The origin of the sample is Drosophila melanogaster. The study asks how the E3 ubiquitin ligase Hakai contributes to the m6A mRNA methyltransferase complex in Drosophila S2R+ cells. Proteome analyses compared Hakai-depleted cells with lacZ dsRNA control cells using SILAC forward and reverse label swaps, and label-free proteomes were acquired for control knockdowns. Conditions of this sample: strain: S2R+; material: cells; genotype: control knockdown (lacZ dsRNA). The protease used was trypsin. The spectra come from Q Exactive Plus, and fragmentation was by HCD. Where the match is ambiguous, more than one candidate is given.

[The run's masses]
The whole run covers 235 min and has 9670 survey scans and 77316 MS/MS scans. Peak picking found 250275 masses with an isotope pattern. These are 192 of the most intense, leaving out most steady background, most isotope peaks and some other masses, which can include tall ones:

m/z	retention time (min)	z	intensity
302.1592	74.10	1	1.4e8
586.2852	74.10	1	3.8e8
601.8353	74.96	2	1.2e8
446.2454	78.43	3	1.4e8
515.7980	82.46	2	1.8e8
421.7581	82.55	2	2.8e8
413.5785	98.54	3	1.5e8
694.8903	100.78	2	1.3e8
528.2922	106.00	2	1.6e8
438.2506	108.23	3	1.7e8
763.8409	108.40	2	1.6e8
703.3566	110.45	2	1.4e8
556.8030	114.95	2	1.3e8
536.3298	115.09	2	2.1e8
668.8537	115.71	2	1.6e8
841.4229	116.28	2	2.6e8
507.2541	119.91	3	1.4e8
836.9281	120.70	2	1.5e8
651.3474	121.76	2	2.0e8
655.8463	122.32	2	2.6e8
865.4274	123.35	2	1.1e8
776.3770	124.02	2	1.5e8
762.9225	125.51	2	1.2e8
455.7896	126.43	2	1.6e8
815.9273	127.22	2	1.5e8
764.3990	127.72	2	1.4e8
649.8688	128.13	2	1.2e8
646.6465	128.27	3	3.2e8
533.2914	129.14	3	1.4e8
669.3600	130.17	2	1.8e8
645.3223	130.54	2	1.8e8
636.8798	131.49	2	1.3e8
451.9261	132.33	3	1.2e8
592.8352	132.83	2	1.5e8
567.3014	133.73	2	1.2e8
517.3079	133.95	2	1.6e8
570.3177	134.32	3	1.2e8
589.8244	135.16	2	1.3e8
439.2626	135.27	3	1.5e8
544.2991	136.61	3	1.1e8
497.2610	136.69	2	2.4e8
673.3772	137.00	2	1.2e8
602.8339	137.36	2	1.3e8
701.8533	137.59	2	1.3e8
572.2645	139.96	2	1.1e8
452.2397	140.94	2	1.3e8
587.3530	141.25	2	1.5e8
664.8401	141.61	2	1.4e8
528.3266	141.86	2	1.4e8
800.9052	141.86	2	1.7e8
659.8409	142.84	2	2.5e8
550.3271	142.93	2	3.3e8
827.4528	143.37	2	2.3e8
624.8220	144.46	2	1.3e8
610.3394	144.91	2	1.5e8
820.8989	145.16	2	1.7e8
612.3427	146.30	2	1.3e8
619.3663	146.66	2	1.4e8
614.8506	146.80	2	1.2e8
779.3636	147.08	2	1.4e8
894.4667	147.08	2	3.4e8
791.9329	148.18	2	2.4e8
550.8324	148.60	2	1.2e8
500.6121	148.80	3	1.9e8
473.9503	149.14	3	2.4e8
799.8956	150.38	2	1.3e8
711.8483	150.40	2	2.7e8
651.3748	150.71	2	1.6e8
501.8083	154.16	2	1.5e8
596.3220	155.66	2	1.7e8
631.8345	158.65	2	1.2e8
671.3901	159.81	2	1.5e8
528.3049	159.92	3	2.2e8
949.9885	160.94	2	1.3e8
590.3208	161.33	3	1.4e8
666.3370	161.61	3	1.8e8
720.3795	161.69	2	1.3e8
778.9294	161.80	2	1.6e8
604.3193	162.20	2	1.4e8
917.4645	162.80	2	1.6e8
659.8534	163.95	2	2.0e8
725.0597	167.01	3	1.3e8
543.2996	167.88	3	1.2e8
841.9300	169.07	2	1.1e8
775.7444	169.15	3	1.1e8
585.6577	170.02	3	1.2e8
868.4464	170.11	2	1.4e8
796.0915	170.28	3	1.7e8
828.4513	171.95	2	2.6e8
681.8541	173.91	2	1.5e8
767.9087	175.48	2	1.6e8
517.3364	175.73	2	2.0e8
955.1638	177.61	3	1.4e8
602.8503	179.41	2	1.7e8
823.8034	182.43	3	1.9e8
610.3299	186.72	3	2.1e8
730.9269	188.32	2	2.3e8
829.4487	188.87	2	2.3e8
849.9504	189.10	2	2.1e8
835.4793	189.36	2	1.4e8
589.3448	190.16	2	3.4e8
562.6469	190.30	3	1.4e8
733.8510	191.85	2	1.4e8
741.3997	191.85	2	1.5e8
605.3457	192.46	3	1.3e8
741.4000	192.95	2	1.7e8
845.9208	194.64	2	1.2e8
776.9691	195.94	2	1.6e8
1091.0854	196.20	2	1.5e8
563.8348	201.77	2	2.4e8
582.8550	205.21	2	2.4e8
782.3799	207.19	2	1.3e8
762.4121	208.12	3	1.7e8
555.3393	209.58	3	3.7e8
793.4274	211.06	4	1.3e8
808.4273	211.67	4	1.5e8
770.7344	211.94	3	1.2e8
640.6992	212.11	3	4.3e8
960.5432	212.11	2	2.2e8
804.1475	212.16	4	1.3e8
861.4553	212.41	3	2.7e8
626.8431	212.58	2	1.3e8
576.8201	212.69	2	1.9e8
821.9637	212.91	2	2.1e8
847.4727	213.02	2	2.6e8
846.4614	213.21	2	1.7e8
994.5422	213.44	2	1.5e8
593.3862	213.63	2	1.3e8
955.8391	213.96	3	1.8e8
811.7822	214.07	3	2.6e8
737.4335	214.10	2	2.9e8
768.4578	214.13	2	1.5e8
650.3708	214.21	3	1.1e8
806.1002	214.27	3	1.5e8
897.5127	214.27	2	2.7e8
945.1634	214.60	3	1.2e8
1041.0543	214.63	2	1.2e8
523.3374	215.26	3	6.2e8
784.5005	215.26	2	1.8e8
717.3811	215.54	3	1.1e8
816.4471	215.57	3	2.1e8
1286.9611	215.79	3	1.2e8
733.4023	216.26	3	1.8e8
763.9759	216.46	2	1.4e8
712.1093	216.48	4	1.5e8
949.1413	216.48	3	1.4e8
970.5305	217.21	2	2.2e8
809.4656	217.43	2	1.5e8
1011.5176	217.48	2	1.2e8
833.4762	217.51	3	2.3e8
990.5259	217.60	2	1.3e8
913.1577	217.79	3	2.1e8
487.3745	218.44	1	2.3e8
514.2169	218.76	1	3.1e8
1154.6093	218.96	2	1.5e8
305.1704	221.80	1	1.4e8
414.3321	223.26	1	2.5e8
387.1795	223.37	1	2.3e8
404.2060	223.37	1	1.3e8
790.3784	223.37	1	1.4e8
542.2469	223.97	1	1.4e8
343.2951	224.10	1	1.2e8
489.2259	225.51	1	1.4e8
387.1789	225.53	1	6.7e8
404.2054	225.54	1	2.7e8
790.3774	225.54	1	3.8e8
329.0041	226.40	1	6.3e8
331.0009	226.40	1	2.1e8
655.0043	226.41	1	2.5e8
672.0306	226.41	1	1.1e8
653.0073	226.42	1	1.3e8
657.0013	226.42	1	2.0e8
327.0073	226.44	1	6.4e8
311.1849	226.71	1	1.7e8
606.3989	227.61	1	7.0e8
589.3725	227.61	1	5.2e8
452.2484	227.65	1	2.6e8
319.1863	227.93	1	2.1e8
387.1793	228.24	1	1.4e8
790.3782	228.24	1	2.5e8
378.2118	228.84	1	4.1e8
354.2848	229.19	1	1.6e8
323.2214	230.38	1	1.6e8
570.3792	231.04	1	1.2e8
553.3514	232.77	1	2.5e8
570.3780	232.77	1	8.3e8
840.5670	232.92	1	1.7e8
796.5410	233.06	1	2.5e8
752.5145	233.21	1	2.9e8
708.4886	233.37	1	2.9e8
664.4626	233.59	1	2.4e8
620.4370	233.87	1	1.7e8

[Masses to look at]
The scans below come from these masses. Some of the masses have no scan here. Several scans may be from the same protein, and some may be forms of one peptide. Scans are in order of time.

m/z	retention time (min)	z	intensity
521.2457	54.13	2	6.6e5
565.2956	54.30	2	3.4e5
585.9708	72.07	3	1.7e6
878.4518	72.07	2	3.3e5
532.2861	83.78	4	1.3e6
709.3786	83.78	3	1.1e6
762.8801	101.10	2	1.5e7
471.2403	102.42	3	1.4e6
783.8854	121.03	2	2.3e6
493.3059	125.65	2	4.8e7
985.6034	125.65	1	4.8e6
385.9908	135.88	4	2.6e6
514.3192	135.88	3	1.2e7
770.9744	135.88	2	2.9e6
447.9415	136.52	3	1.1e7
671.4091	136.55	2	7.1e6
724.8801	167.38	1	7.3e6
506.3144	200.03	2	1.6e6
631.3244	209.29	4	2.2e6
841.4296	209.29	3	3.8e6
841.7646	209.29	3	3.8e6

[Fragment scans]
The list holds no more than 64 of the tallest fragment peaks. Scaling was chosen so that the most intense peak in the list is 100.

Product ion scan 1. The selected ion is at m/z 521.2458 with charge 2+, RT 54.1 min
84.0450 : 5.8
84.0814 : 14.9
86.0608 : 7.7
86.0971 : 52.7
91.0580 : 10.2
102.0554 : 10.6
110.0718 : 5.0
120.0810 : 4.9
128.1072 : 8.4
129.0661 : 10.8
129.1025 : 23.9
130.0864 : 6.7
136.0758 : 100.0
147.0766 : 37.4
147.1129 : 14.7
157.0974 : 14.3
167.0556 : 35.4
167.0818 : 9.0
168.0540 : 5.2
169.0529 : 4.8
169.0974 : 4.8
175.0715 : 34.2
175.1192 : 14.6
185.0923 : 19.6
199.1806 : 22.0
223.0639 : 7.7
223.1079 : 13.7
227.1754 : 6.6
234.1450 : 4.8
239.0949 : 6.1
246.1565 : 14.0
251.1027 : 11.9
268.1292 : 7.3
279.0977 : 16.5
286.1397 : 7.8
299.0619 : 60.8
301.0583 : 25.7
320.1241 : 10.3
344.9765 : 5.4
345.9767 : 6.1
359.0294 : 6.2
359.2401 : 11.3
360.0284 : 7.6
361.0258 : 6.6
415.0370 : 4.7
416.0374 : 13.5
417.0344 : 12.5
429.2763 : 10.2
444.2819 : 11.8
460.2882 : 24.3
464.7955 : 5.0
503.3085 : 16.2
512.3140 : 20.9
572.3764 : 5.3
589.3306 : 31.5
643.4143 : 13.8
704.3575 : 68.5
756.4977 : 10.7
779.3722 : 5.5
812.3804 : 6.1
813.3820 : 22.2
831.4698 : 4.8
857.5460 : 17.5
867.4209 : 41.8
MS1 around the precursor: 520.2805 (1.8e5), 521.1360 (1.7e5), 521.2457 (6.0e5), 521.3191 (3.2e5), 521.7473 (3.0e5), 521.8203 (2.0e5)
Peptide: SSYDETIAR (99%)
Labelled peaks:
immonium E-H2O 84.0450
immonium L/I 86.0971
immonium E 102.0554
immonium Y 136.0758
a2+ 147.0766
b2+ 175.0715
y1+ 175.1192
int SY-CO 223.1079
y2+ 246.1565
int SY 251.1027
int YD 279.0977
b3-H2O+ 320.1241
y3+ 359.2401
y4+ 460.2882
y5+ 589.3306
y6+ 704.3575
y7+ 867.4209

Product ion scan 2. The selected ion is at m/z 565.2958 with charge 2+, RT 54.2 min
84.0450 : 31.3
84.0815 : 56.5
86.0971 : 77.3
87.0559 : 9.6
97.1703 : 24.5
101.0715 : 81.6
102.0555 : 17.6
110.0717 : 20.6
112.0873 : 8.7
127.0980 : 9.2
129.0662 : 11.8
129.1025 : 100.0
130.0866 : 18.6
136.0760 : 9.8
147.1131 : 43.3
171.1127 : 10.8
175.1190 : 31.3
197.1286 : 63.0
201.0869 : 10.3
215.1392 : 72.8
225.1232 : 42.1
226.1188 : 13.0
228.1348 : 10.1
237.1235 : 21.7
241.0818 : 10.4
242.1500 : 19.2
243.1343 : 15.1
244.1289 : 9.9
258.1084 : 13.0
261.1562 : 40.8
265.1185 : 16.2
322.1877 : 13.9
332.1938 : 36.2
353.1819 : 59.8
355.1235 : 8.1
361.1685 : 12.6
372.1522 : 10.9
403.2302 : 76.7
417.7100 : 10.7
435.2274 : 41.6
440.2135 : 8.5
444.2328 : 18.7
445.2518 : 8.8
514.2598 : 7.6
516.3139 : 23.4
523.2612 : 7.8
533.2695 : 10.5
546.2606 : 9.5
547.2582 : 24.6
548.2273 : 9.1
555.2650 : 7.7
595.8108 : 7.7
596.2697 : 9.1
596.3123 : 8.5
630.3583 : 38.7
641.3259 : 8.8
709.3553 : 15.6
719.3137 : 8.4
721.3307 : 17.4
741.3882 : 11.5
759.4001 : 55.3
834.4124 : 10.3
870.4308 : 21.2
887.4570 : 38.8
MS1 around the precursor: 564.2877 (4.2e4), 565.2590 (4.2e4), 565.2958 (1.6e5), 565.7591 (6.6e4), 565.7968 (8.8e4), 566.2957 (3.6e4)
Peptide: ELQENIAANK (99%)
Labelled peaks:
immonium E-H2O 84.0450
immonium K-NH3 84.0815
immonium L/I 86.0971
immonium N 87.0559
immonium Q 101.0715
a1+ 102.0555
y1-H2O+ 129.1025
y1-NH3+ 130.0866
y1+ 147.1131
a2+ 215.1392
b2-H2O+ 225.1232
int NI 228.1348
int LQ 242.1500
b2+ 243.1343
y2-NH3+ 244.1289
int QE 258.1084
y2+ 261.1562
y3+ 332.1938
b3-H2O+ 353.1819
int QEN 372.1522
y4+ 403.2302
y8-H2O++ 435.2274
y8++ 444.2328
y5+ 516.3139
b5-H2O+ 596.2697
y6+ 630.3583
b6-H2O+ 709.3553
y7-H2O+ 741.3882
y7+ 759.4001
y8-NH3+ 870.4308
y8+ 887.4570

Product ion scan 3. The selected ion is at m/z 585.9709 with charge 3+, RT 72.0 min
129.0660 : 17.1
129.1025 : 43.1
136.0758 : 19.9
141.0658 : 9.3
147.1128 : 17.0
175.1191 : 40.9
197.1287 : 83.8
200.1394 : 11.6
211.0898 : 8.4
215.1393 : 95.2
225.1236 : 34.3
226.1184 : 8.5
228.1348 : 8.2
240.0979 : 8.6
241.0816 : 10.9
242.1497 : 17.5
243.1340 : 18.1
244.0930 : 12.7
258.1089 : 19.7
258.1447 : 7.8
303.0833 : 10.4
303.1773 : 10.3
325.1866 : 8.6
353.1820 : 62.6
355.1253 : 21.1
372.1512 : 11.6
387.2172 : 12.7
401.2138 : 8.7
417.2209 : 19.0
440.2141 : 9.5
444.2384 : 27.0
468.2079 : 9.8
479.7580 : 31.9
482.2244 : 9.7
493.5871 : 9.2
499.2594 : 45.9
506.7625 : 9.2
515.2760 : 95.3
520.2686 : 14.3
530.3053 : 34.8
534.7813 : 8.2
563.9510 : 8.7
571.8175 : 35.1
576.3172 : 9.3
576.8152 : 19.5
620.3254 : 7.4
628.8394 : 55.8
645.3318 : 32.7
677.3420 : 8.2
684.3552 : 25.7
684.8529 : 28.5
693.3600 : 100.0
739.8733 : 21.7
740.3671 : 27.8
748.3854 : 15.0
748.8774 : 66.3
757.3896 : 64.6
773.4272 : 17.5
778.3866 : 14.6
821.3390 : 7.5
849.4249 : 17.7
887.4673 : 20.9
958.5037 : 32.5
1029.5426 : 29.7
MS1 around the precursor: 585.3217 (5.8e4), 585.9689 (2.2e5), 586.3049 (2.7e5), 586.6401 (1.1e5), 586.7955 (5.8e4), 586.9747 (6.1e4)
Compared with scan 2, the neutral mass is about 626.31 Da heavier. The peaks in common include that scan's b2+. Moved by the same mass, divided by the ion's charge: that scan's y1+ to 773.4272 (y6+ here), y2+ to 887.4673 (y7+ here), y3+ to 958.5037 (y8+ here), y4+ to 1029.5426 (y9+ here), y8++ to 757.3896 (y13++ here).
Peptide: ELQENIAANKDINQR (99%)
Labelled peaks:
y1+ 175.1191
int NI-CO 200.1394
a2+ 215.1393
b2-H2O+ 225.1236
int NI 228.1348
int QE-H2O 240.0979
int LQ 242.1497
b2+ 243.1340
int EN 244.0930
int QE 258.1089
y2+ 303.1773
b3-H2O+ 353.1820
int QEN 372.1512
y6++ 387.2172
y3+ 417.2209
y7++ 444.2384
y8++ 479.7580
b4-H2O+ 482.2244
y9-NH3++ 506.7625
y9++ 515.2760
y4+ 530.3053
y10++ 571.8175
y11-NH3++ 620.3254
y11++ 628.8394
y5+ 645.3318
y12-H2O++ 684.3552
y12-NH3++ 684.8529
y12++ 693.3600
y13-H2O++ 748.3854
y13-NH3++ 748.8774
y13++ 757.3896
y6+ 773.4272
y7+ 887.4673
y8+ 958.5037
y9+ 1029.5426

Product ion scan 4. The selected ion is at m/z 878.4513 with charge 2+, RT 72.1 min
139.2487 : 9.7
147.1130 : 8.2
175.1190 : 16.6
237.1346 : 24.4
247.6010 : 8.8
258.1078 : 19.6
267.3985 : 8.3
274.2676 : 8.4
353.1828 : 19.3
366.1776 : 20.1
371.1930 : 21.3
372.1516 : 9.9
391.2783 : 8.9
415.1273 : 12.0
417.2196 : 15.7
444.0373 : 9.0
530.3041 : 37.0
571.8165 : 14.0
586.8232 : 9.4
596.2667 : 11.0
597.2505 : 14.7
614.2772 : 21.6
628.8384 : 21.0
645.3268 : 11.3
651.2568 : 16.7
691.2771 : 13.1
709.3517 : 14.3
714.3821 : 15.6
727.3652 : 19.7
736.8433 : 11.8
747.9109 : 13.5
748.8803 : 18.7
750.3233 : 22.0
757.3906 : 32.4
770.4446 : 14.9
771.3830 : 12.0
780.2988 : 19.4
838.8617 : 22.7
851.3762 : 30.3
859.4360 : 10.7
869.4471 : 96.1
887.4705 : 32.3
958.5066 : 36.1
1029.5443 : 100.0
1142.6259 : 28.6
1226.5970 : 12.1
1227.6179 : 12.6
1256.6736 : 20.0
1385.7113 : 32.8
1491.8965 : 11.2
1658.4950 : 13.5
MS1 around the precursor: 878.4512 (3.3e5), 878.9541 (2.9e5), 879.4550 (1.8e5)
The same neutral mass as scan 3, at another charge and at about the same time. The peaks in common include scan 3's y4+, y5+, y7+, y8+, y9+, y10++, y11++ and y13++.
Peptide: ELQENIAANKDINQR (99%)
Labelled peaks:
y1+ 175.1190
int QE 258.1078
b3-H2O+ 353.1828
b3+ 371.1930
int QEN 372.1516
y3+ 417.2196
y4+ 530.3041
y10++ 571.8165
b5-H2O+ 596.2667
b5-NH3+ 597.2505
b5+ 614.2772
y11++ 628.8384
y5+ 645.3268
b6-H2O+ 709.3517
b6+ 727.3652
y13-NH3++ 748.8803
y13++ 757.3906
y7+ 887.4705
y8+ 958.5066
y9+ 1029.5443
y10+ 1142.6259
b11+ 1226.5970
y11+ 1256.6736
y12+ 1385.7113

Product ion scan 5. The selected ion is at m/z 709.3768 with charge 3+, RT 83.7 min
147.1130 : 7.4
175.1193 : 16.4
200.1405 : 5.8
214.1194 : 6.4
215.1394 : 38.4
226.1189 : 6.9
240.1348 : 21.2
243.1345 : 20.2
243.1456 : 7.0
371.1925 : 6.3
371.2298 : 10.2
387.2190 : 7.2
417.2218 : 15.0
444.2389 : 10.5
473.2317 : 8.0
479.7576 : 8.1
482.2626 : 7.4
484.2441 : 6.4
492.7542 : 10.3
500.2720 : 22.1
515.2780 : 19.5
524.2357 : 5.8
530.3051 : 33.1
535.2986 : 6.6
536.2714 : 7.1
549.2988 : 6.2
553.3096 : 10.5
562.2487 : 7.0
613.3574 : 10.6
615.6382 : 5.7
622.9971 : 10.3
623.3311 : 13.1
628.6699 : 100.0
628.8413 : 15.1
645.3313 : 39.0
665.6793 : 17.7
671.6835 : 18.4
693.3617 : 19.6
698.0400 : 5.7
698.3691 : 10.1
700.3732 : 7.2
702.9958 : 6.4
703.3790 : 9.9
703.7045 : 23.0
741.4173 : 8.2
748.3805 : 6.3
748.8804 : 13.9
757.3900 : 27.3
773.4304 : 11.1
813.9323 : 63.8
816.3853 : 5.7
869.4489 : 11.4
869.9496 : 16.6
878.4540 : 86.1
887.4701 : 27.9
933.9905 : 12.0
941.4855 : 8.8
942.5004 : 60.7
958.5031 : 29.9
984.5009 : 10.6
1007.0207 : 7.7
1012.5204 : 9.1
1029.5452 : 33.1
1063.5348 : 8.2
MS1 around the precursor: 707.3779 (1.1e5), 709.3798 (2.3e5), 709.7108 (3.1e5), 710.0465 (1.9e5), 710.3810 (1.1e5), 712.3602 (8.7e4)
Compared with scan 3, this peptide measures about 370.22 Da heavier. Recurring here: that scan's y7++, y8+, y8++, y9+, y9++, y11++, y12++ and y13++. Moved by the same mass: that scan's b2+ to 613.3574 (b5+ here).
Peptide: LEKELQENIAANKDINQR (99%)
Labelled peaks:
y1+ 175.1193
a2+ 215.1394
b2+ 243.1345
int NK 243.1456
int ELQ 371.1925
b3+ 371.2298
y6++ 387.2190
y3+ 417.2218
y7++ 444.2389
y8++ 479.7576
b4-H2O+ 482.2626
b8-NH3++ 484.2441
b8++ 492.7542
b4+ 500.2720
y9++ 515.2780
y4+ 530.3051
b9++ 549.2988
b5+ 613.3574
y16+++ 628.6699
y11++ 628.8413
y5+ 645.3313
y17+++ 671.6835
y12++ 693.3617
precursor-H2O+++ 703.3790
precursor-NH3+++ 703.7045
b6+ 741.4173
y13-H2O++ 748.3805
y13-NH3++ 748.8804
y13++ 757.3900
y6+ 773.4304
y14++ 813.9323
y15++ 878.4540
y7+ 887.4701
y16-NH3++ 933.9905
y8-NH3+ 941.4855
y16++ 942.5004
y8+ 958.5031
b8+ 984.5009
y17++ 1007.0207
y9-NH3+ 1012.5204
y9+ 1029.5452

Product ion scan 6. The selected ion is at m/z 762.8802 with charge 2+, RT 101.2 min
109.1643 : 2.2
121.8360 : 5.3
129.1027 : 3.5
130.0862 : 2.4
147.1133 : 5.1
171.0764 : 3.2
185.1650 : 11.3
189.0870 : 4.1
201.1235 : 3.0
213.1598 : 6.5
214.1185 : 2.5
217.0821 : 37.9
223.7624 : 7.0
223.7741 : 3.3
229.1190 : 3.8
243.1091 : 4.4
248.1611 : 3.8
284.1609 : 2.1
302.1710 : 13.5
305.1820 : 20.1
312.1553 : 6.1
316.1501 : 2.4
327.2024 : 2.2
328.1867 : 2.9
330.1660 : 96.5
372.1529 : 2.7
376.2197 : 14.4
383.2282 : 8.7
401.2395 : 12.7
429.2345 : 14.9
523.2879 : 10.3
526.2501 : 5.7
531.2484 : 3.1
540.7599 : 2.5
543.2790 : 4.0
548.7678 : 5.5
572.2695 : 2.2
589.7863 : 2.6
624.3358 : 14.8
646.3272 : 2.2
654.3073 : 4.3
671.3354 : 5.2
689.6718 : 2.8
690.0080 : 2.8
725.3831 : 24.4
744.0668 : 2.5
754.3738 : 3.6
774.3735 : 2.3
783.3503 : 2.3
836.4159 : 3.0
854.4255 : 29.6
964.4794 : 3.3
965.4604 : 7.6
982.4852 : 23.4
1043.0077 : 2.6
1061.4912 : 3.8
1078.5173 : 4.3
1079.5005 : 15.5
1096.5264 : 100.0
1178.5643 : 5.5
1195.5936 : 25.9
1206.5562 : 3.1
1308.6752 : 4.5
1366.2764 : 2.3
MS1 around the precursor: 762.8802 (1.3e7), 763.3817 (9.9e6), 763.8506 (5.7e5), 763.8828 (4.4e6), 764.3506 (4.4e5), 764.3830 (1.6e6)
Peptide: TDLVNQETTFAGTK (99%)
Labelled peaks:
y1-H2O+ 129.1027
y1-NH3+ 130.0862
y1+ 147.1133
int LV-CO 185.1650
a2+ 189.0870
int DL-CO 201.1235
int LV 213.1598
int VN 214.1185
b2+ 217.0821
int DL 229.1190
int NQ 243.1091
y2+ 248.1611
a3+ 302.1710
y3+ 305.1820
b3-H2O+ 312.1553
int LVN 327.2024
int DLV 328.1867
b3+ 330.1660
int NQE 372.1529
y4+ 376.2197
a4+ 401.2395
b4+ 429.2345
y5+ 523.2879
b5-NH3+ 526.2501
b5+ 543.2790
y10++ 548.7678
y11-NH3++ 589.7863
y6+ 624.3358
y12-NH3++ 646.3272
b6-NH3+ 654.3073
b6+ 671.3354
y7+ 725.3831
precursor-NH3++ 754.3738
b7-NH3+ 783.3503
y8-H2O+ 836.4159
y8+ 854.4255
y9-H2O+ 964.4794
y9-NH3+ 965.4604
y9+ 982.4852
y10-H2O+ 1078.5173
y10-NH3+ 1079.5005
y10+ 1096.5264
y11-NH3+ 1178.5643
y11+ 1195.5936
y12+ 1308.6752

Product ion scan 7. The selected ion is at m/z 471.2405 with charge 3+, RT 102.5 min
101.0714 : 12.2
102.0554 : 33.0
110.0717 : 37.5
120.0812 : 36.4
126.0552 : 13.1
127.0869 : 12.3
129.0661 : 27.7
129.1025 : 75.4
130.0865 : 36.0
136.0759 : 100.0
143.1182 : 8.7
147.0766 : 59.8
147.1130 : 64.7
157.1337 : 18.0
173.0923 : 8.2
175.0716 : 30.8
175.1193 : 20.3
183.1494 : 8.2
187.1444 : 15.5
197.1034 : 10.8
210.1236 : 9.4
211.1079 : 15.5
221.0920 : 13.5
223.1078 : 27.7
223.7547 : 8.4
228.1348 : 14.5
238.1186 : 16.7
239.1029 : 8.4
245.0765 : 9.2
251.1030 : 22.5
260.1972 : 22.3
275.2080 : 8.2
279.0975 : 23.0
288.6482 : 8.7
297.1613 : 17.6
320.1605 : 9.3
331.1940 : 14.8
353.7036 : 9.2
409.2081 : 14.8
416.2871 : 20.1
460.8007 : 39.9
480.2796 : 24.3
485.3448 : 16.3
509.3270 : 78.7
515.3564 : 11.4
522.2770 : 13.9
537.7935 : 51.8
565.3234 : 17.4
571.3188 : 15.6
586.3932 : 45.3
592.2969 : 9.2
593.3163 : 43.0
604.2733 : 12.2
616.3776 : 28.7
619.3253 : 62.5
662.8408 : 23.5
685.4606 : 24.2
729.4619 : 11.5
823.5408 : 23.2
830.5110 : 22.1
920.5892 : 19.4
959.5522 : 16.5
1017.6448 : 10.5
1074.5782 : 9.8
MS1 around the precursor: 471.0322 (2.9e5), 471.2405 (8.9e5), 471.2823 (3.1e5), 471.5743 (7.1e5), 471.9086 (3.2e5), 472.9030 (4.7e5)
Compared with scan 1, the neutral mass is about 370.22 Da heavier. The peaks in common include that scan's b2+. Moved by the same mass: that scan's y2+ to 616.3776 (y5+ here), y3+ to 729.4619 (y6+ here), y4+ to 830.5110 (y7+ here), y5+ to 959.5522 (y8+ here), y6+ to 1074.5782 (y9+ here).
Peptide: SSYDETIARLEK (99%)
Labelled peaks:
immonium E 102.0554
y1-H2O+ 129.1025
y1-NH3+ 130.0865
immonium Y 136.0759
a2+ 147.0766
y1+ 147.1130
b2+ 175.0716
y8++ 480.2796
y9++ 537.7935
y5+ 616.3776
y10++ 619.3253
y11++ 662.8408
y6+ 729.4619
y7+ 830.5110
y8+ 959.5522
y9+ 1074.5782

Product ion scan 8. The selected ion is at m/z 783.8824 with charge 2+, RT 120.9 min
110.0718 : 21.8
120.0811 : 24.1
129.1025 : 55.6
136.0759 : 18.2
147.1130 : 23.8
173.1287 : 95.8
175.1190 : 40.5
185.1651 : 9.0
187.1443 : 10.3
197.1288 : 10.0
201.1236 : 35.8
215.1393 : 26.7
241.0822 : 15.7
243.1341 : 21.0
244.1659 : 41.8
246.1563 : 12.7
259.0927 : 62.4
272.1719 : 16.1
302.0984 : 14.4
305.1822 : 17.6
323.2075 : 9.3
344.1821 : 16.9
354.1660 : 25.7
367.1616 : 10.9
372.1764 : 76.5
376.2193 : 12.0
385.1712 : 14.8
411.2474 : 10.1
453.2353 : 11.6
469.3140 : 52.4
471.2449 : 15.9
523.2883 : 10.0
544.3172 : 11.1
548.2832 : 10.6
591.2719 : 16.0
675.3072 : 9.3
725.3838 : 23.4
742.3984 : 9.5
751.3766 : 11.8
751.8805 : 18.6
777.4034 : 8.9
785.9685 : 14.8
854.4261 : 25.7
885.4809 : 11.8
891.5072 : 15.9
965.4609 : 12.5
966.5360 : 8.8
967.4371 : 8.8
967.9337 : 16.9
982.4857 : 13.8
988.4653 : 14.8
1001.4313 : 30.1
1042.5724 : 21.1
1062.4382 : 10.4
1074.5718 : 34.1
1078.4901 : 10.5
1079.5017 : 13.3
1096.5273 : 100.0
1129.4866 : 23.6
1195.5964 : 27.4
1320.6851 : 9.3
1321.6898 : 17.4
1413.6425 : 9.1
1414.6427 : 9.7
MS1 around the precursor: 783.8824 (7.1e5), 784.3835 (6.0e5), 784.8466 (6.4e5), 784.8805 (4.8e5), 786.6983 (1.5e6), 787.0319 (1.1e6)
Against scan 6, the neutral mass is about 42.00 Da heavier. Shared peaks include scan 6's y3+, y4+, y5+, y7+, y8+, y9+, y10+ and y11+. Moved by the same mass: that scan's b2+ to 259.0927, b3+ to 372.1764, b4+ to 471.2449.
Peptide: (+42.01)-TDLVNQETTFAGTK (70%)
Labelled peaks:
immonium F 120.0811
y1-H2O+ 129.1025
y1+ 147.1130
b2-H2O+ 241.0822
b2+ 259.0927
y3+ 305.1822
a3+ 344.1821
b3-H2O+ 354.1660
b3+ 372.1764
y4+ 376.2193
b4-H2O+ 453.2353
b4+ 471.2449
y5+ 523.2883
y7+ 725.3838
y8+ 854.4261
y9-NH3+ 965.4609
y9+ 982.4857
y10-NH3+ 1079.5017
y10+ 1096.5273
y11+ 1195.5964

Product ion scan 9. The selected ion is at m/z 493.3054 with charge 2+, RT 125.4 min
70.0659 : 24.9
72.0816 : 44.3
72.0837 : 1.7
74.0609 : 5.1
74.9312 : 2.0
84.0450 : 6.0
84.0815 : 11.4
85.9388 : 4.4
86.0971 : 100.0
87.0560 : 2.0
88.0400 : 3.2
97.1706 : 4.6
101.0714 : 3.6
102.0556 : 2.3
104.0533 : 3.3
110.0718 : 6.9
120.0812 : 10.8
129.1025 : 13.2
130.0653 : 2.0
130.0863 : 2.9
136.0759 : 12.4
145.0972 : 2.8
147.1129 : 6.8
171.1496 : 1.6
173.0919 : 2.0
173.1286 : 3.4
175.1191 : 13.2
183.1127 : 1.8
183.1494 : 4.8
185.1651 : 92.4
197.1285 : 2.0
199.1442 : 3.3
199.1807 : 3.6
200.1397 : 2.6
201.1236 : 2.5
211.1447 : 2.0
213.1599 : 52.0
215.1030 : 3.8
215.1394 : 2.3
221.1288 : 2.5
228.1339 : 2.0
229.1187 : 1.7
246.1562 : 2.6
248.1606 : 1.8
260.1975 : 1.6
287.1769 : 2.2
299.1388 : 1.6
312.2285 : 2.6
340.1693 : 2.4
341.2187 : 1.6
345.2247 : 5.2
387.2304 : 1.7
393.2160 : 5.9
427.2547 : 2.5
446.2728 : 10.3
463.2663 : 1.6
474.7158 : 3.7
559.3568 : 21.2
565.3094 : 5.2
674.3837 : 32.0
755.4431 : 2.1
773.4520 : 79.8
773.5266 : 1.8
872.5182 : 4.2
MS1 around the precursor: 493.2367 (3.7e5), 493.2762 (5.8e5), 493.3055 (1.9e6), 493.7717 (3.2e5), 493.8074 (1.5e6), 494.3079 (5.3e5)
Peptide: LVVDLTVAR (99%)
Labelled peaks:
immonium V 72.0816
immonium T 74.0609
immonium L/I 86.0971
immonium D 88.0400
int VV-CO 171.1496
int TV-CO 173.1286
y1+ 175.1191
int TV-H2O 183.1127
a2+ 185.1651
int LT-H2O 197.1285
int VV 199.1442
int TV 201.1236
b2+ 213.1599
int VD 215.1030
int LT 215.1394
int DL 229.1187
y2+ 246.1562
b3+ 312.2285
y3+ 345.2247
y7++ 387.2304
b4+ 427.2547
y4+ 446.2728
y5+ 559.3568
y6+ 674.3837
y7-H2O+ 755.4431
y7+ 773.4520
y8+ 872.5182

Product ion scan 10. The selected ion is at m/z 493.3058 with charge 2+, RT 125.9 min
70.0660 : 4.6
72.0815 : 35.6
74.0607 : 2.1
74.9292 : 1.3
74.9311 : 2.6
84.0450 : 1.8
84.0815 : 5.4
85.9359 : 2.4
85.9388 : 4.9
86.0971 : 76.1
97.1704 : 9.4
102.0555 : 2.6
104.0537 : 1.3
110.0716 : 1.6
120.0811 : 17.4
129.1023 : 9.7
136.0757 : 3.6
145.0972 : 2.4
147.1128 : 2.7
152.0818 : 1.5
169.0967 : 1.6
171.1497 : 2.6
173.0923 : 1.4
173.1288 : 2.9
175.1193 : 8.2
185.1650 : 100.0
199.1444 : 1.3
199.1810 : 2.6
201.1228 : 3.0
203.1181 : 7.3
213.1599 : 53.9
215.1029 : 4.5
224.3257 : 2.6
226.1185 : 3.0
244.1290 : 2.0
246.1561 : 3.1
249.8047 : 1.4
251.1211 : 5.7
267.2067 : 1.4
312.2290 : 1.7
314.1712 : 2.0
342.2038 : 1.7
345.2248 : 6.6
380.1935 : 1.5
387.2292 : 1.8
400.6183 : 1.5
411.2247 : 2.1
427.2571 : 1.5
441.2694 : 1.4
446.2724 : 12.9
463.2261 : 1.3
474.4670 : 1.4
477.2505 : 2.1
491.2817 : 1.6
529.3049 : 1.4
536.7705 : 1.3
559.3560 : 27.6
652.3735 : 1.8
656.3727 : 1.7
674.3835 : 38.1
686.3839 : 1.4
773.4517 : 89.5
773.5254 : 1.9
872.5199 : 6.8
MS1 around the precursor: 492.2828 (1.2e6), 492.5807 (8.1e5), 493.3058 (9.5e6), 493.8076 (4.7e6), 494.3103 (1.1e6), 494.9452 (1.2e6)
Same precursor as scan 9 and at about the same time. Shared peaks include scan 9's y2+, y3+, y4+, y5+, y6+, y7+, y7++ and y8+.
Peptide: LVVDLTVAR (99%)
Labelled peaks:
immonium V 72.0815
immonium T 74.0607
immonium L/I 86.0971
int VV-CO 171.1497
int TV-CO 173.1288
y1+ 175.1193
a2+ 185.1650
int VV 199.1444
int TV 201.1228
b2+ 213.1599
int VD 215.1029
y2+ 246.1561
b3+ 312.2290
int VVD 314.1712
y3+ 345.2248
y7++ 387.2292
b4+ 427.2571
y4+ 446.2724
y5+ 559.3560
y6-H2O+ 656.3727
y6+ 674.3835
y7+ 773.4517
y8+ 872.5199

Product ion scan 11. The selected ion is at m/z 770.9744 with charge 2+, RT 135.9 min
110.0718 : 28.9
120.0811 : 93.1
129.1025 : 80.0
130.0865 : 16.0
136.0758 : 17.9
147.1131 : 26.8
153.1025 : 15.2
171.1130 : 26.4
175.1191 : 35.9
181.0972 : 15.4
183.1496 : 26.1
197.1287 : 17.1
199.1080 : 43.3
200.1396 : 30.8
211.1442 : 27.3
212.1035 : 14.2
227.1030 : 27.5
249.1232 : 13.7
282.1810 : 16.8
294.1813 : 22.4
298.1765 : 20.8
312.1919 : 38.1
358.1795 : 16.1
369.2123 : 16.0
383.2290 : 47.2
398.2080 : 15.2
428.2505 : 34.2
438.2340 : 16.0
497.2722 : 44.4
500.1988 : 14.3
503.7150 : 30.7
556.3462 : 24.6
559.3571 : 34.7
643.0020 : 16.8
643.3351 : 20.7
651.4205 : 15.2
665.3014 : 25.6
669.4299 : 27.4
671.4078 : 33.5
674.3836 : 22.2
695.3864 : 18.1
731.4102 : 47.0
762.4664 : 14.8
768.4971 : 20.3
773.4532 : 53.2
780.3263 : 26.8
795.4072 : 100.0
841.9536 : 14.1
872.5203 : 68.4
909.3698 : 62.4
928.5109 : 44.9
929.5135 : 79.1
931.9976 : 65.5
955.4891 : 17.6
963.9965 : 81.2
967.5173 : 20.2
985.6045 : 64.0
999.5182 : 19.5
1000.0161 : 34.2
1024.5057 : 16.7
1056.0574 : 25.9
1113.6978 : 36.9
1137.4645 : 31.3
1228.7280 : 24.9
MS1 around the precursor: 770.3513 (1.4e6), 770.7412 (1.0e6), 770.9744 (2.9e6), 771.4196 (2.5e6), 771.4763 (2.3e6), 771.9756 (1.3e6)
Against scan 10, this peptide measures about 555.34 Da heavier. Recurring here: scan 10's y1+, y5+, y6+, y7+ and y8+. Shifted by that mass: scan 10's b2+ to 768.4971 (b7+ here).
Peptide: AKLDKLVVDLTVAR (98%)
Labelled peaks:
y1+ 175.1191
b2+ 200.1396
b4+ 428.2505
b5+ 556.3462
y5+ 559.3571
b6-H2O+ 651.4205
b6+ 669.4299
y12++ 671.4078
y6+ 674.3836
precursor-NH3++ 762.4664
b7+ 768.4971
y7+ 773.4532
y8+ 872.5203
y9+ 985.6045
y10+ 1113.6978
y11+ 1228.7280

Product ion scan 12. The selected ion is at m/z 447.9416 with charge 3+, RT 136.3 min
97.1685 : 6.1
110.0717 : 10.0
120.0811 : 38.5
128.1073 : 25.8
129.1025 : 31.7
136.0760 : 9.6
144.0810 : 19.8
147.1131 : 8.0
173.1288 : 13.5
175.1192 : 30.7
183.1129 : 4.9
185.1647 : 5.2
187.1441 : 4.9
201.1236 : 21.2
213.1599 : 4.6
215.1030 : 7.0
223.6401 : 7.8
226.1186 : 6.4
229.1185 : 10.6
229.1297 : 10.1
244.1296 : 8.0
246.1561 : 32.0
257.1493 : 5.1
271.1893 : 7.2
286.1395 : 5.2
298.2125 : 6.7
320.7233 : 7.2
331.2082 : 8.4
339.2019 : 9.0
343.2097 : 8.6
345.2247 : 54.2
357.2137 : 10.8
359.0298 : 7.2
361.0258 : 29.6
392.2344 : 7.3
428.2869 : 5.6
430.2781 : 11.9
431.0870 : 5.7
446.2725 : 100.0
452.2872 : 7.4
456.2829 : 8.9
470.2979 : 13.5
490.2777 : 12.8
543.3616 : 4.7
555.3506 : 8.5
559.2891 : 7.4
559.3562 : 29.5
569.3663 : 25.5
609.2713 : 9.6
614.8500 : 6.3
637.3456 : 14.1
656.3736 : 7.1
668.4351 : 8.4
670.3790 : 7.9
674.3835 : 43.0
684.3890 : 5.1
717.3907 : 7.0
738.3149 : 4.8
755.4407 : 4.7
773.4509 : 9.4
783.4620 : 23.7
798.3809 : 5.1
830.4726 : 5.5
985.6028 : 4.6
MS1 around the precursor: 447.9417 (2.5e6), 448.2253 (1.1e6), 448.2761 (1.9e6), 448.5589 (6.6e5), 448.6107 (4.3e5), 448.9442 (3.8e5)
Against scan 11, the neutral mass is about 199.13 Da lighter. The peaks in common include that scan's y1+, y5+, y6+, y7+ and y9+. Shifted by that mass: that scan's b4+ to 229.1185 (b2+ here), b5+ to 357.2137 (b3+ here), b6+ to 470.2979 (b4+ here), b7+ to 569.3663 (b5+ here).
Peptide: LDKLVVDLTVAR (99%)
Labelled peaks:
y1+ 175.1192
int LV-CO 185.1647
a2+ 201.1236
int LV 213.1599
int VD 215.1030
y4++ 223.6401
b2+ 229.1185
y2-NH3+ 229.1297
int DK 244.1296
y2+ 246.1561
b3-H2O+ 339.2019
y3+ 345.2247
b3+ 357.2137
b7++ 392.2344
y4+ 446.2725
b4-H2O+ 452.2872
int DKLV 456.2829
b4+ 470.2979
y5+ 559.3562
b5+ 569.3663
y6-H2O+ 656.3736
b6+ 668.4351
y6+ 674.3835
y7-H2O+ 755.4407
y7+ 773.4509
b7+ 783.4620
y9+ 985.6028
Probable second peptide in the scan: KAPDFM(+15.99)FFAPR/3 at m/z 448.23, with y3+ 343.2097, y4+ 490.2777, b5+ 559.2891, y5+ 637.3456

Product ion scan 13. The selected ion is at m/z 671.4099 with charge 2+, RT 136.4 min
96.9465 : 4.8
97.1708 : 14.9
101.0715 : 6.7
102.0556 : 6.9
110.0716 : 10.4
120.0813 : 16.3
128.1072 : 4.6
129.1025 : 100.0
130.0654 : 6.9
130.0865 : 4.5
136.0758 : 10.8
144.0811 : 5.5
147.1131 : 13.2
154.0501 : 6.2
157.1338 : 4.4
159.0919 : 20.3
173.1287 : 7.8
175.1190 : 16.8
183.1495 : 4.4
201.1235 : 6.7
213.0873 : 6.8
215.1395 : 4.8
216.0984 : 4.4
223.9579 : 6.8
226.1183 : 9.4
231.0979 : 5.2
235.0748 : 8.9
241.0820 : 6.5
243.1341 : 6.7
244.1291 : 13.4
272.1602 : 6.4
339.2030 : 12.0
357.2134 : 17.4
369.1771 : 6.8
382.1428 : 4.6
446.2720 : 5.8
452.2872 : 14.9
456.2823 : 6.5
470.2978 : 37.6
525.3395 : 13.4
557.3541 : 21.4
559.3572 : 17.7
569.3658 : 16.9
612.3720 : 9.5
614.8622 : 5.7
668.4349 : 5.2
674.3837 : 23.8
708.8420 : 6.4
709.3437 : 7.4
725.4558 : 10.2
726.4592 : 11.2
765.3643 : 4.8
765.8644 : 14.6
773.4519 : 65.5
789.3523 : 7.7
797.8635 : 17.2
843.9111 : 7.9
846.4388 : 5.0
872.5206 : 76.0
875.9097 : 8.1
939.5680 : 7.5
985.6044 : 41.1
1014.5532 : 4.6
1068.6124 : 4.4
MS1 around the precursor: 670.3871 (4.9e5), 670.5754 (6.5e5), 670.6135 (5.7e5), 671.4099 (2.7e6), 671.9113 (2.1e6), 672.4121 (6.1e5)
The same neutral mass as scan 12, in a different charge state and at about the same time. Shared peaks include scan 12's b5+, b6+, y1+, y4+, y5+, y6+, y7+ and y9+.
Peptide: LDKLVVDLTVAR (99%)
Labelled peaks:
y1+ 175.1190
a2+ 201.1235
int LT 215.1395
int DK 244.1291
int TVA 272.1602
b3-H2O+ 339.2030
b3+ 357.2134
y4+ 446.2720
b4-H2O+ 452.2872
int DKLV 456.2823
b4+ 470.2978
y10++ 557.3541
y5+ 559.3572
b5+ 569.3658
y11++ 614.8622
b6+ 668.4349
y6+ 674.3837
y7+ 773.4519
y8+ 872.5206
y9+ 985.6044

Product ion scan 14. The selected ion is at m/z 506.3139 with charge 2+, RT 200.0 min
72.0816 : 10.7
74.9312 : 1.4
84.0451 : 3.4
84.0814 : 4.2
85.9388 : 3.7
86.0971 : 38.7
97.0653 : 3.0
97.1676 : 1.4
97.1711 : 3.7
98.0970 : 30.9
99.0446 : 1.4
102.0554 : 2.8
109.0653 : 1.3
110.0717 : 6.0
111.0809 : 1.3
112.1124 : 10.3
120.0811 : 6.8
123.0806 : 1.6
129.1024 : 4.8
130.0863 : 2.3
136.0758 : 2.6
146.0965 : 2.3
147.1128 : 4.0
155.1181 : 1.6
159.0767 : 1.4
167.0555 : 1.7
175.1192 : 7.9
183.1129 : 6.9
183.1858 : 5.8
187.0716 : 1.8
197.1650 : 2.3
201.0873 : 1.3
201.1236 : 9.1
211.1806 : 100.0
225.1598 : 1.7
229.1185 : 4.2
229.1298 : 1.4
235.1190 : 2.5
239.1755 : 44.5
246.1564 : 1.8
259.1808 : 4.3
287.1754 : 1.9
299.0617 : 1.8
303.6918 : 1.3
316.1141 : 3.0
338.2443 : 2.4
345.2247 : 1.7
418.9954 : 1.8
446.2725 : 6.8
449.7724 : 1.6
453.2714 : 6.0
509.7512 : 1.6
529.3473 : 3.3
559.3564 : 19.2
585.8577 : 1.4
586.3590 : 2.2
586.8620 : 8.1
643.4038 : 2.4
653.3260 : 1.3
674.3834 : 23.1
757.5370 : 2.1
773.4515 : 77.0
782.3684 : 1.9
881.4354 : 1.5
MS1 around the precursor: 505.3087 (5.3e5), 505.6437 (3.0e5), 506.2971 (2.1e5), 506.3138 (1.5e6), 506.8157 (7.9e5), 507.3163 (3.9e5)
Against scan 10, this peptide measures about 26.02 Da heavier. The peaks in common include that scan's y1+, y2+, y3+, y4+, y5+, y6+ and y7+. Moved by the same mass: scan 10's b2+ to 239.1755, b3+ to 338.2443, b4+ to 453.2714.
Peptide: (+26.02)-LVVDLTVAR (75%)
Labelled peaks:
immonium V 72.0816
immonium L/I 86.0971
a1+ 112.1124
y1+ 175.1192
int TV-H2O 183.1129
int TV 201.1236
a2+ 211.1806
int DL 229.1185
y2-NH3+ 229.1298
b2+ 239.1755
y2+ 246.1564
b3+ 338.2443
y3+ 345.2247
y4+ 446.2725
b4+ 453.2714
y5+ 559.3564
y6+ 674.3834
y7+ 773.4515

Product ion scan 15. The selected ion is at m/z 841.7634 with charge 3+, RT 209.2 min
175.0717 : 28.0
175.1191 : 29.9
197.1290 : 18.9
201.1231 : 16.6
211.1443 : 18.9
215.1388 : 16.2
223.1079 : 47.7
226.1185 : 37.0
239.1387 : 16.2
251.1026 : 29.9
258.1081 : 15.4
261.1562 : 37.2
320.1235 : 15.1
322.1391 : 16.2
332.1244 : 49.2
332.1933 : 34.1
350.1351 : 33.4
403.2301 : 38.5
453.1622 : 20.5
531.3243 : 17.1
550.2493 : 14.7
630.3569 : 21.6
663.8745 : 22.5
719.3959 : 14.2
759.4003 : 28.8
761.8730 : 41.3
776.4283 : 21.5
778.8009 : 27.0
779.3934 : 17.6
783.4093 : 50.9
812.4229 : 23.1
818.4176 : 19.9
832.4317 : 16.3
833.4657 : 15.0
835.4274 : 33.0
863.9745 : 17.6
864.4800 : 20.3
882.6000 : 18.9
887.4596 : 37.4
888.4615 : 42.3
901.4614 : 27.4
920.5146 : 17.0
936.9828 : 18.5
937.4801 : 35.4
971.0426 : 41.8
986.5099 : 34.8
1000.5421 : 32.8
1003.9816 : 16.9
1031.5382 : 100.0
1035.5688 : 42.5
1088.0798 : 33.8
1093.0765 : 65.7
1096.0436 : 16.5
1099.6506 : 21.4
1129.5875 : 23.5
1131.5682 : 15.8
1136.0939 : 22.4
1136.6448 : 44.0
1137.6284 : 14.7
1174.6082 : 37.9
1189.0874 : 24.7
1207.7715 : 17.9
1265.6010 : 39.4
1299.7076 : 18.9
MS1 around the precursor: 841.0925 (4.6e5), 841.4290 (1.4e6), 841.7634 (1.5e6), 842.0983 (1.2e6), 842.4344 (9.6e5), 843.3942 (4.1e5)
Peptide: SSYDETIARLEKELQENIAANK picked at isotope +1 (99%)
Labelled peaks:
b2+ 175.0717
int TI-H2O 197.1290
int TI 215.1388
int SY-CO 223.1079
int SY 251.1026
int QE 258.1081
y2+ 261.1562
b3-H2O+ 320.1235
y3+ 332.1933
y4+ 403.2301
b4+ 453.1622
y6+ 630.3569
y7+ 759.4003
b13++ 761.8730
y20+++ 783.4093
y21+++ 812.4229
b14++ 818.4176
precursor-H2O+++ 835.4274
y15++ 863.9745
y15++ M+1 864.4800
y8+ 887.4596
y8+ M+1 888.4615
y16++ 920.5146
y17++ 971.0426
y9+ 1000.5421
b17++ 1003.9816
y18++ 1035.5688
y19++ 1093.0765
b19++ 1096.0436
y10+ 1129.5875
b20++ 1131.5682
y20++ 1174.6082
b11+ 1265.6010

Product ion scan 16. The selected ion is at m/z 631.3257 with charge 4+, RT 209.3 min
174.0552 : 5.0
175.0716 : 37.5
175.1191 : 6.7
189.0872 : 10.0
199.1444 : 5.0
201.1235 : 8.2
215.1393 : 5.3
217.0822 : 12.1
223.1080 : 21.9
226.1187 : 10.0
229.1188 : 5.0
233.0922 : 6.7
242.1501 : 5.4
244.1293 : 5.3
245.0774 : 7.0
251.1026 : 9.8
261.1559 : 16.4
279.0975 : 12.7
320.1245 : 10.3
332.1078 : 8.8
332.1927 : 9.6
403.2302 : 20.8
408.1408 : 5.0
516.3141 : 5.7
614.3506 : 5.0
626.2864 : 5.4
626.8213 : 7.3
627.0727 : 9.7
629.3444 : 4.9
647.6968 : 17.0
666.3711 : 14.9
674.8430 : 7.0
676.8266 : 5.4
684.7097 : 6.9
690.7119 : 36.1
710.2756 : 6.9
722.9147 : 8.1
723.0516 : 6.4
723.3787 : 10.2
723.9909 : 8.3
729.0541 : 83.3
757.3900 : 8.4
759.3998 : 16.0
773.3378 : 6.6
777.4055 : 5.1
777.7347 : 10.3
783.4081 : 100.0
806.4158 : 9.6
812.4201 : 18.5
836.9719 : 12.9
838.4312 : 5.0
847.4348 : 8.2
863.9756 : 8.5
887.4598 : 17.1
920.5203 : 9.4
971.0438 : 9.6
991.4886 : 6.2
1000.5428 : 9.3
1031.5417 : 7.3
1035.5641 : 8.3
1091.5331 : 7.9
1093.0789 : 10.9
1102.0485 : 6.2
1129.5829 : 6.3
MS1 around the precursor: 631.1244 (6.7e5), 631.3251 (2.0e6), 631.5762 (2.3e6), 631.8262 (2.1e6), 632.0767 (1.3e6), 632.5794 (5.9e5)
Against scan 7, this peptide measures about 1110.57 Da heavier. The peaks in common include scan 7's b2+. Shifted by that mass, divided by the ion's charge: that scan's y8++ to 1035.5641 (y18++ here), y9++ to 1093.0789 (y19++ here).
Peptide: SSYDETIARLEKELQENIAANK (99%)
Labelled peaks:
b2+ 175.0716
int TI 215.1393
int DE-CO 217.0822
int SY-CO 223.1080
int SY-H2O 233.0922
int LQ 242.1501
y2-NH3+ 244.1293
int DE 245.0774
int SY 251.1026
y2+ 261.1559
int YD 279.0975
b3-H2O+ 320.1245
y3+ 332.1927
y4+ 403.2302
int YDE 408.1408
y5+ 516.3141
precursor-H2O++++ 626.8213
precursor-NH3++++ 627.0727
y11++ 629.3444
y17+++ 647.6968
y18+++ 690.7119
y19+++ 729.0541
y7+ 759.3998
y20+++ 783.4081
y21+++ 812.4201
y15++ 863.9756
y8+ 887.4598
y16++ 920.5203
y17++ 971.0438
y9+ 1000.5428
y18++ 1035.5641
y19++ 1093.0789
y10+ 1129.5829

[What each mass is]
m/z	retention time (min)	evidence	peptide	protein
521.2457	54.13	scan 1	SSYDETIAR	Mgtor
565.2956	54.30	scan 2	ELQENIAANK	Mgtor
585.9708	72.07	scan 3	ELQENIAANKDINQR	Mgtor
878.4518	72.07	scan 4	ELQENIAANKDINQR	Mgtor
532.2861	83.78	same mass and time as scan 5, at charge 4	LEKELQENIAANKDINQR	Mgtor
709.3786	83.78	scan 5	LEKELQENIAANKDINQR	Mgtor
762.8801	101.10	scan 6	TDLVNQETTFAGTK	Mgtor
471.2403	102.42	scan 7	SSYDETIARLEK	Mgtor
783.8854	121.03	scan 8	(+42.01)-TDLVNQETTFAGTK (uncertain)	Mgtor, if the peptide is right
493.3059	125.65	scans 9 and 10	LVVDLTVAR	Mgtor
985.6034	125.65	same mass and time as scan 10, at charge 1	LVVDLTVAR	Mgtor
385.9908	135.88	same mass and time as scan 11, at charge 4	AKLDKLVVDLTVAR	Mgtor
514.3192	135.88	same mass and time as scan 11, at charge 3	AKLDKLVVDLTVAR	Mgtor
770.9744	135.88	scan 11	AKLDKLVVDLTVAR	Mgtor
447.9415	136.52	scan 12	LDKLVVDLTVAR	Mgtor
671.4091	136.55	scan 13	LDKLVVDLTVAR	Mgtor
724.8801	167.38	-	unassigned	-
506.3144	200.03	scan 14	(+26.02)-LVVDLTVAR (uncertain)	Mgtor, if the peptide is right
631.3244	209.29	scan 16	SSYDETIARLEKELQENIAANK	Mgtor
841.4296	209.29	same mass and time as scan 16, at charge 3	SSYDETIARLEKELQENIAANK	Mgtor
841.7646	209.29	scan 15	SSYDETIARLEKELQENIAANK picked at isotope +1	Mgtor

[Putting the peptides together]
- Scans 1, 2, 3, 4, 5, 6, 7, 9, 10, 11, 12, 13, 15 and 16: 10 peptides of Nucleoprotein TPR (Mgtor, A1Z8P9). These scans cover residues 1550-1604 of its 2346 residues. Scans 8 and 14 may belong here too.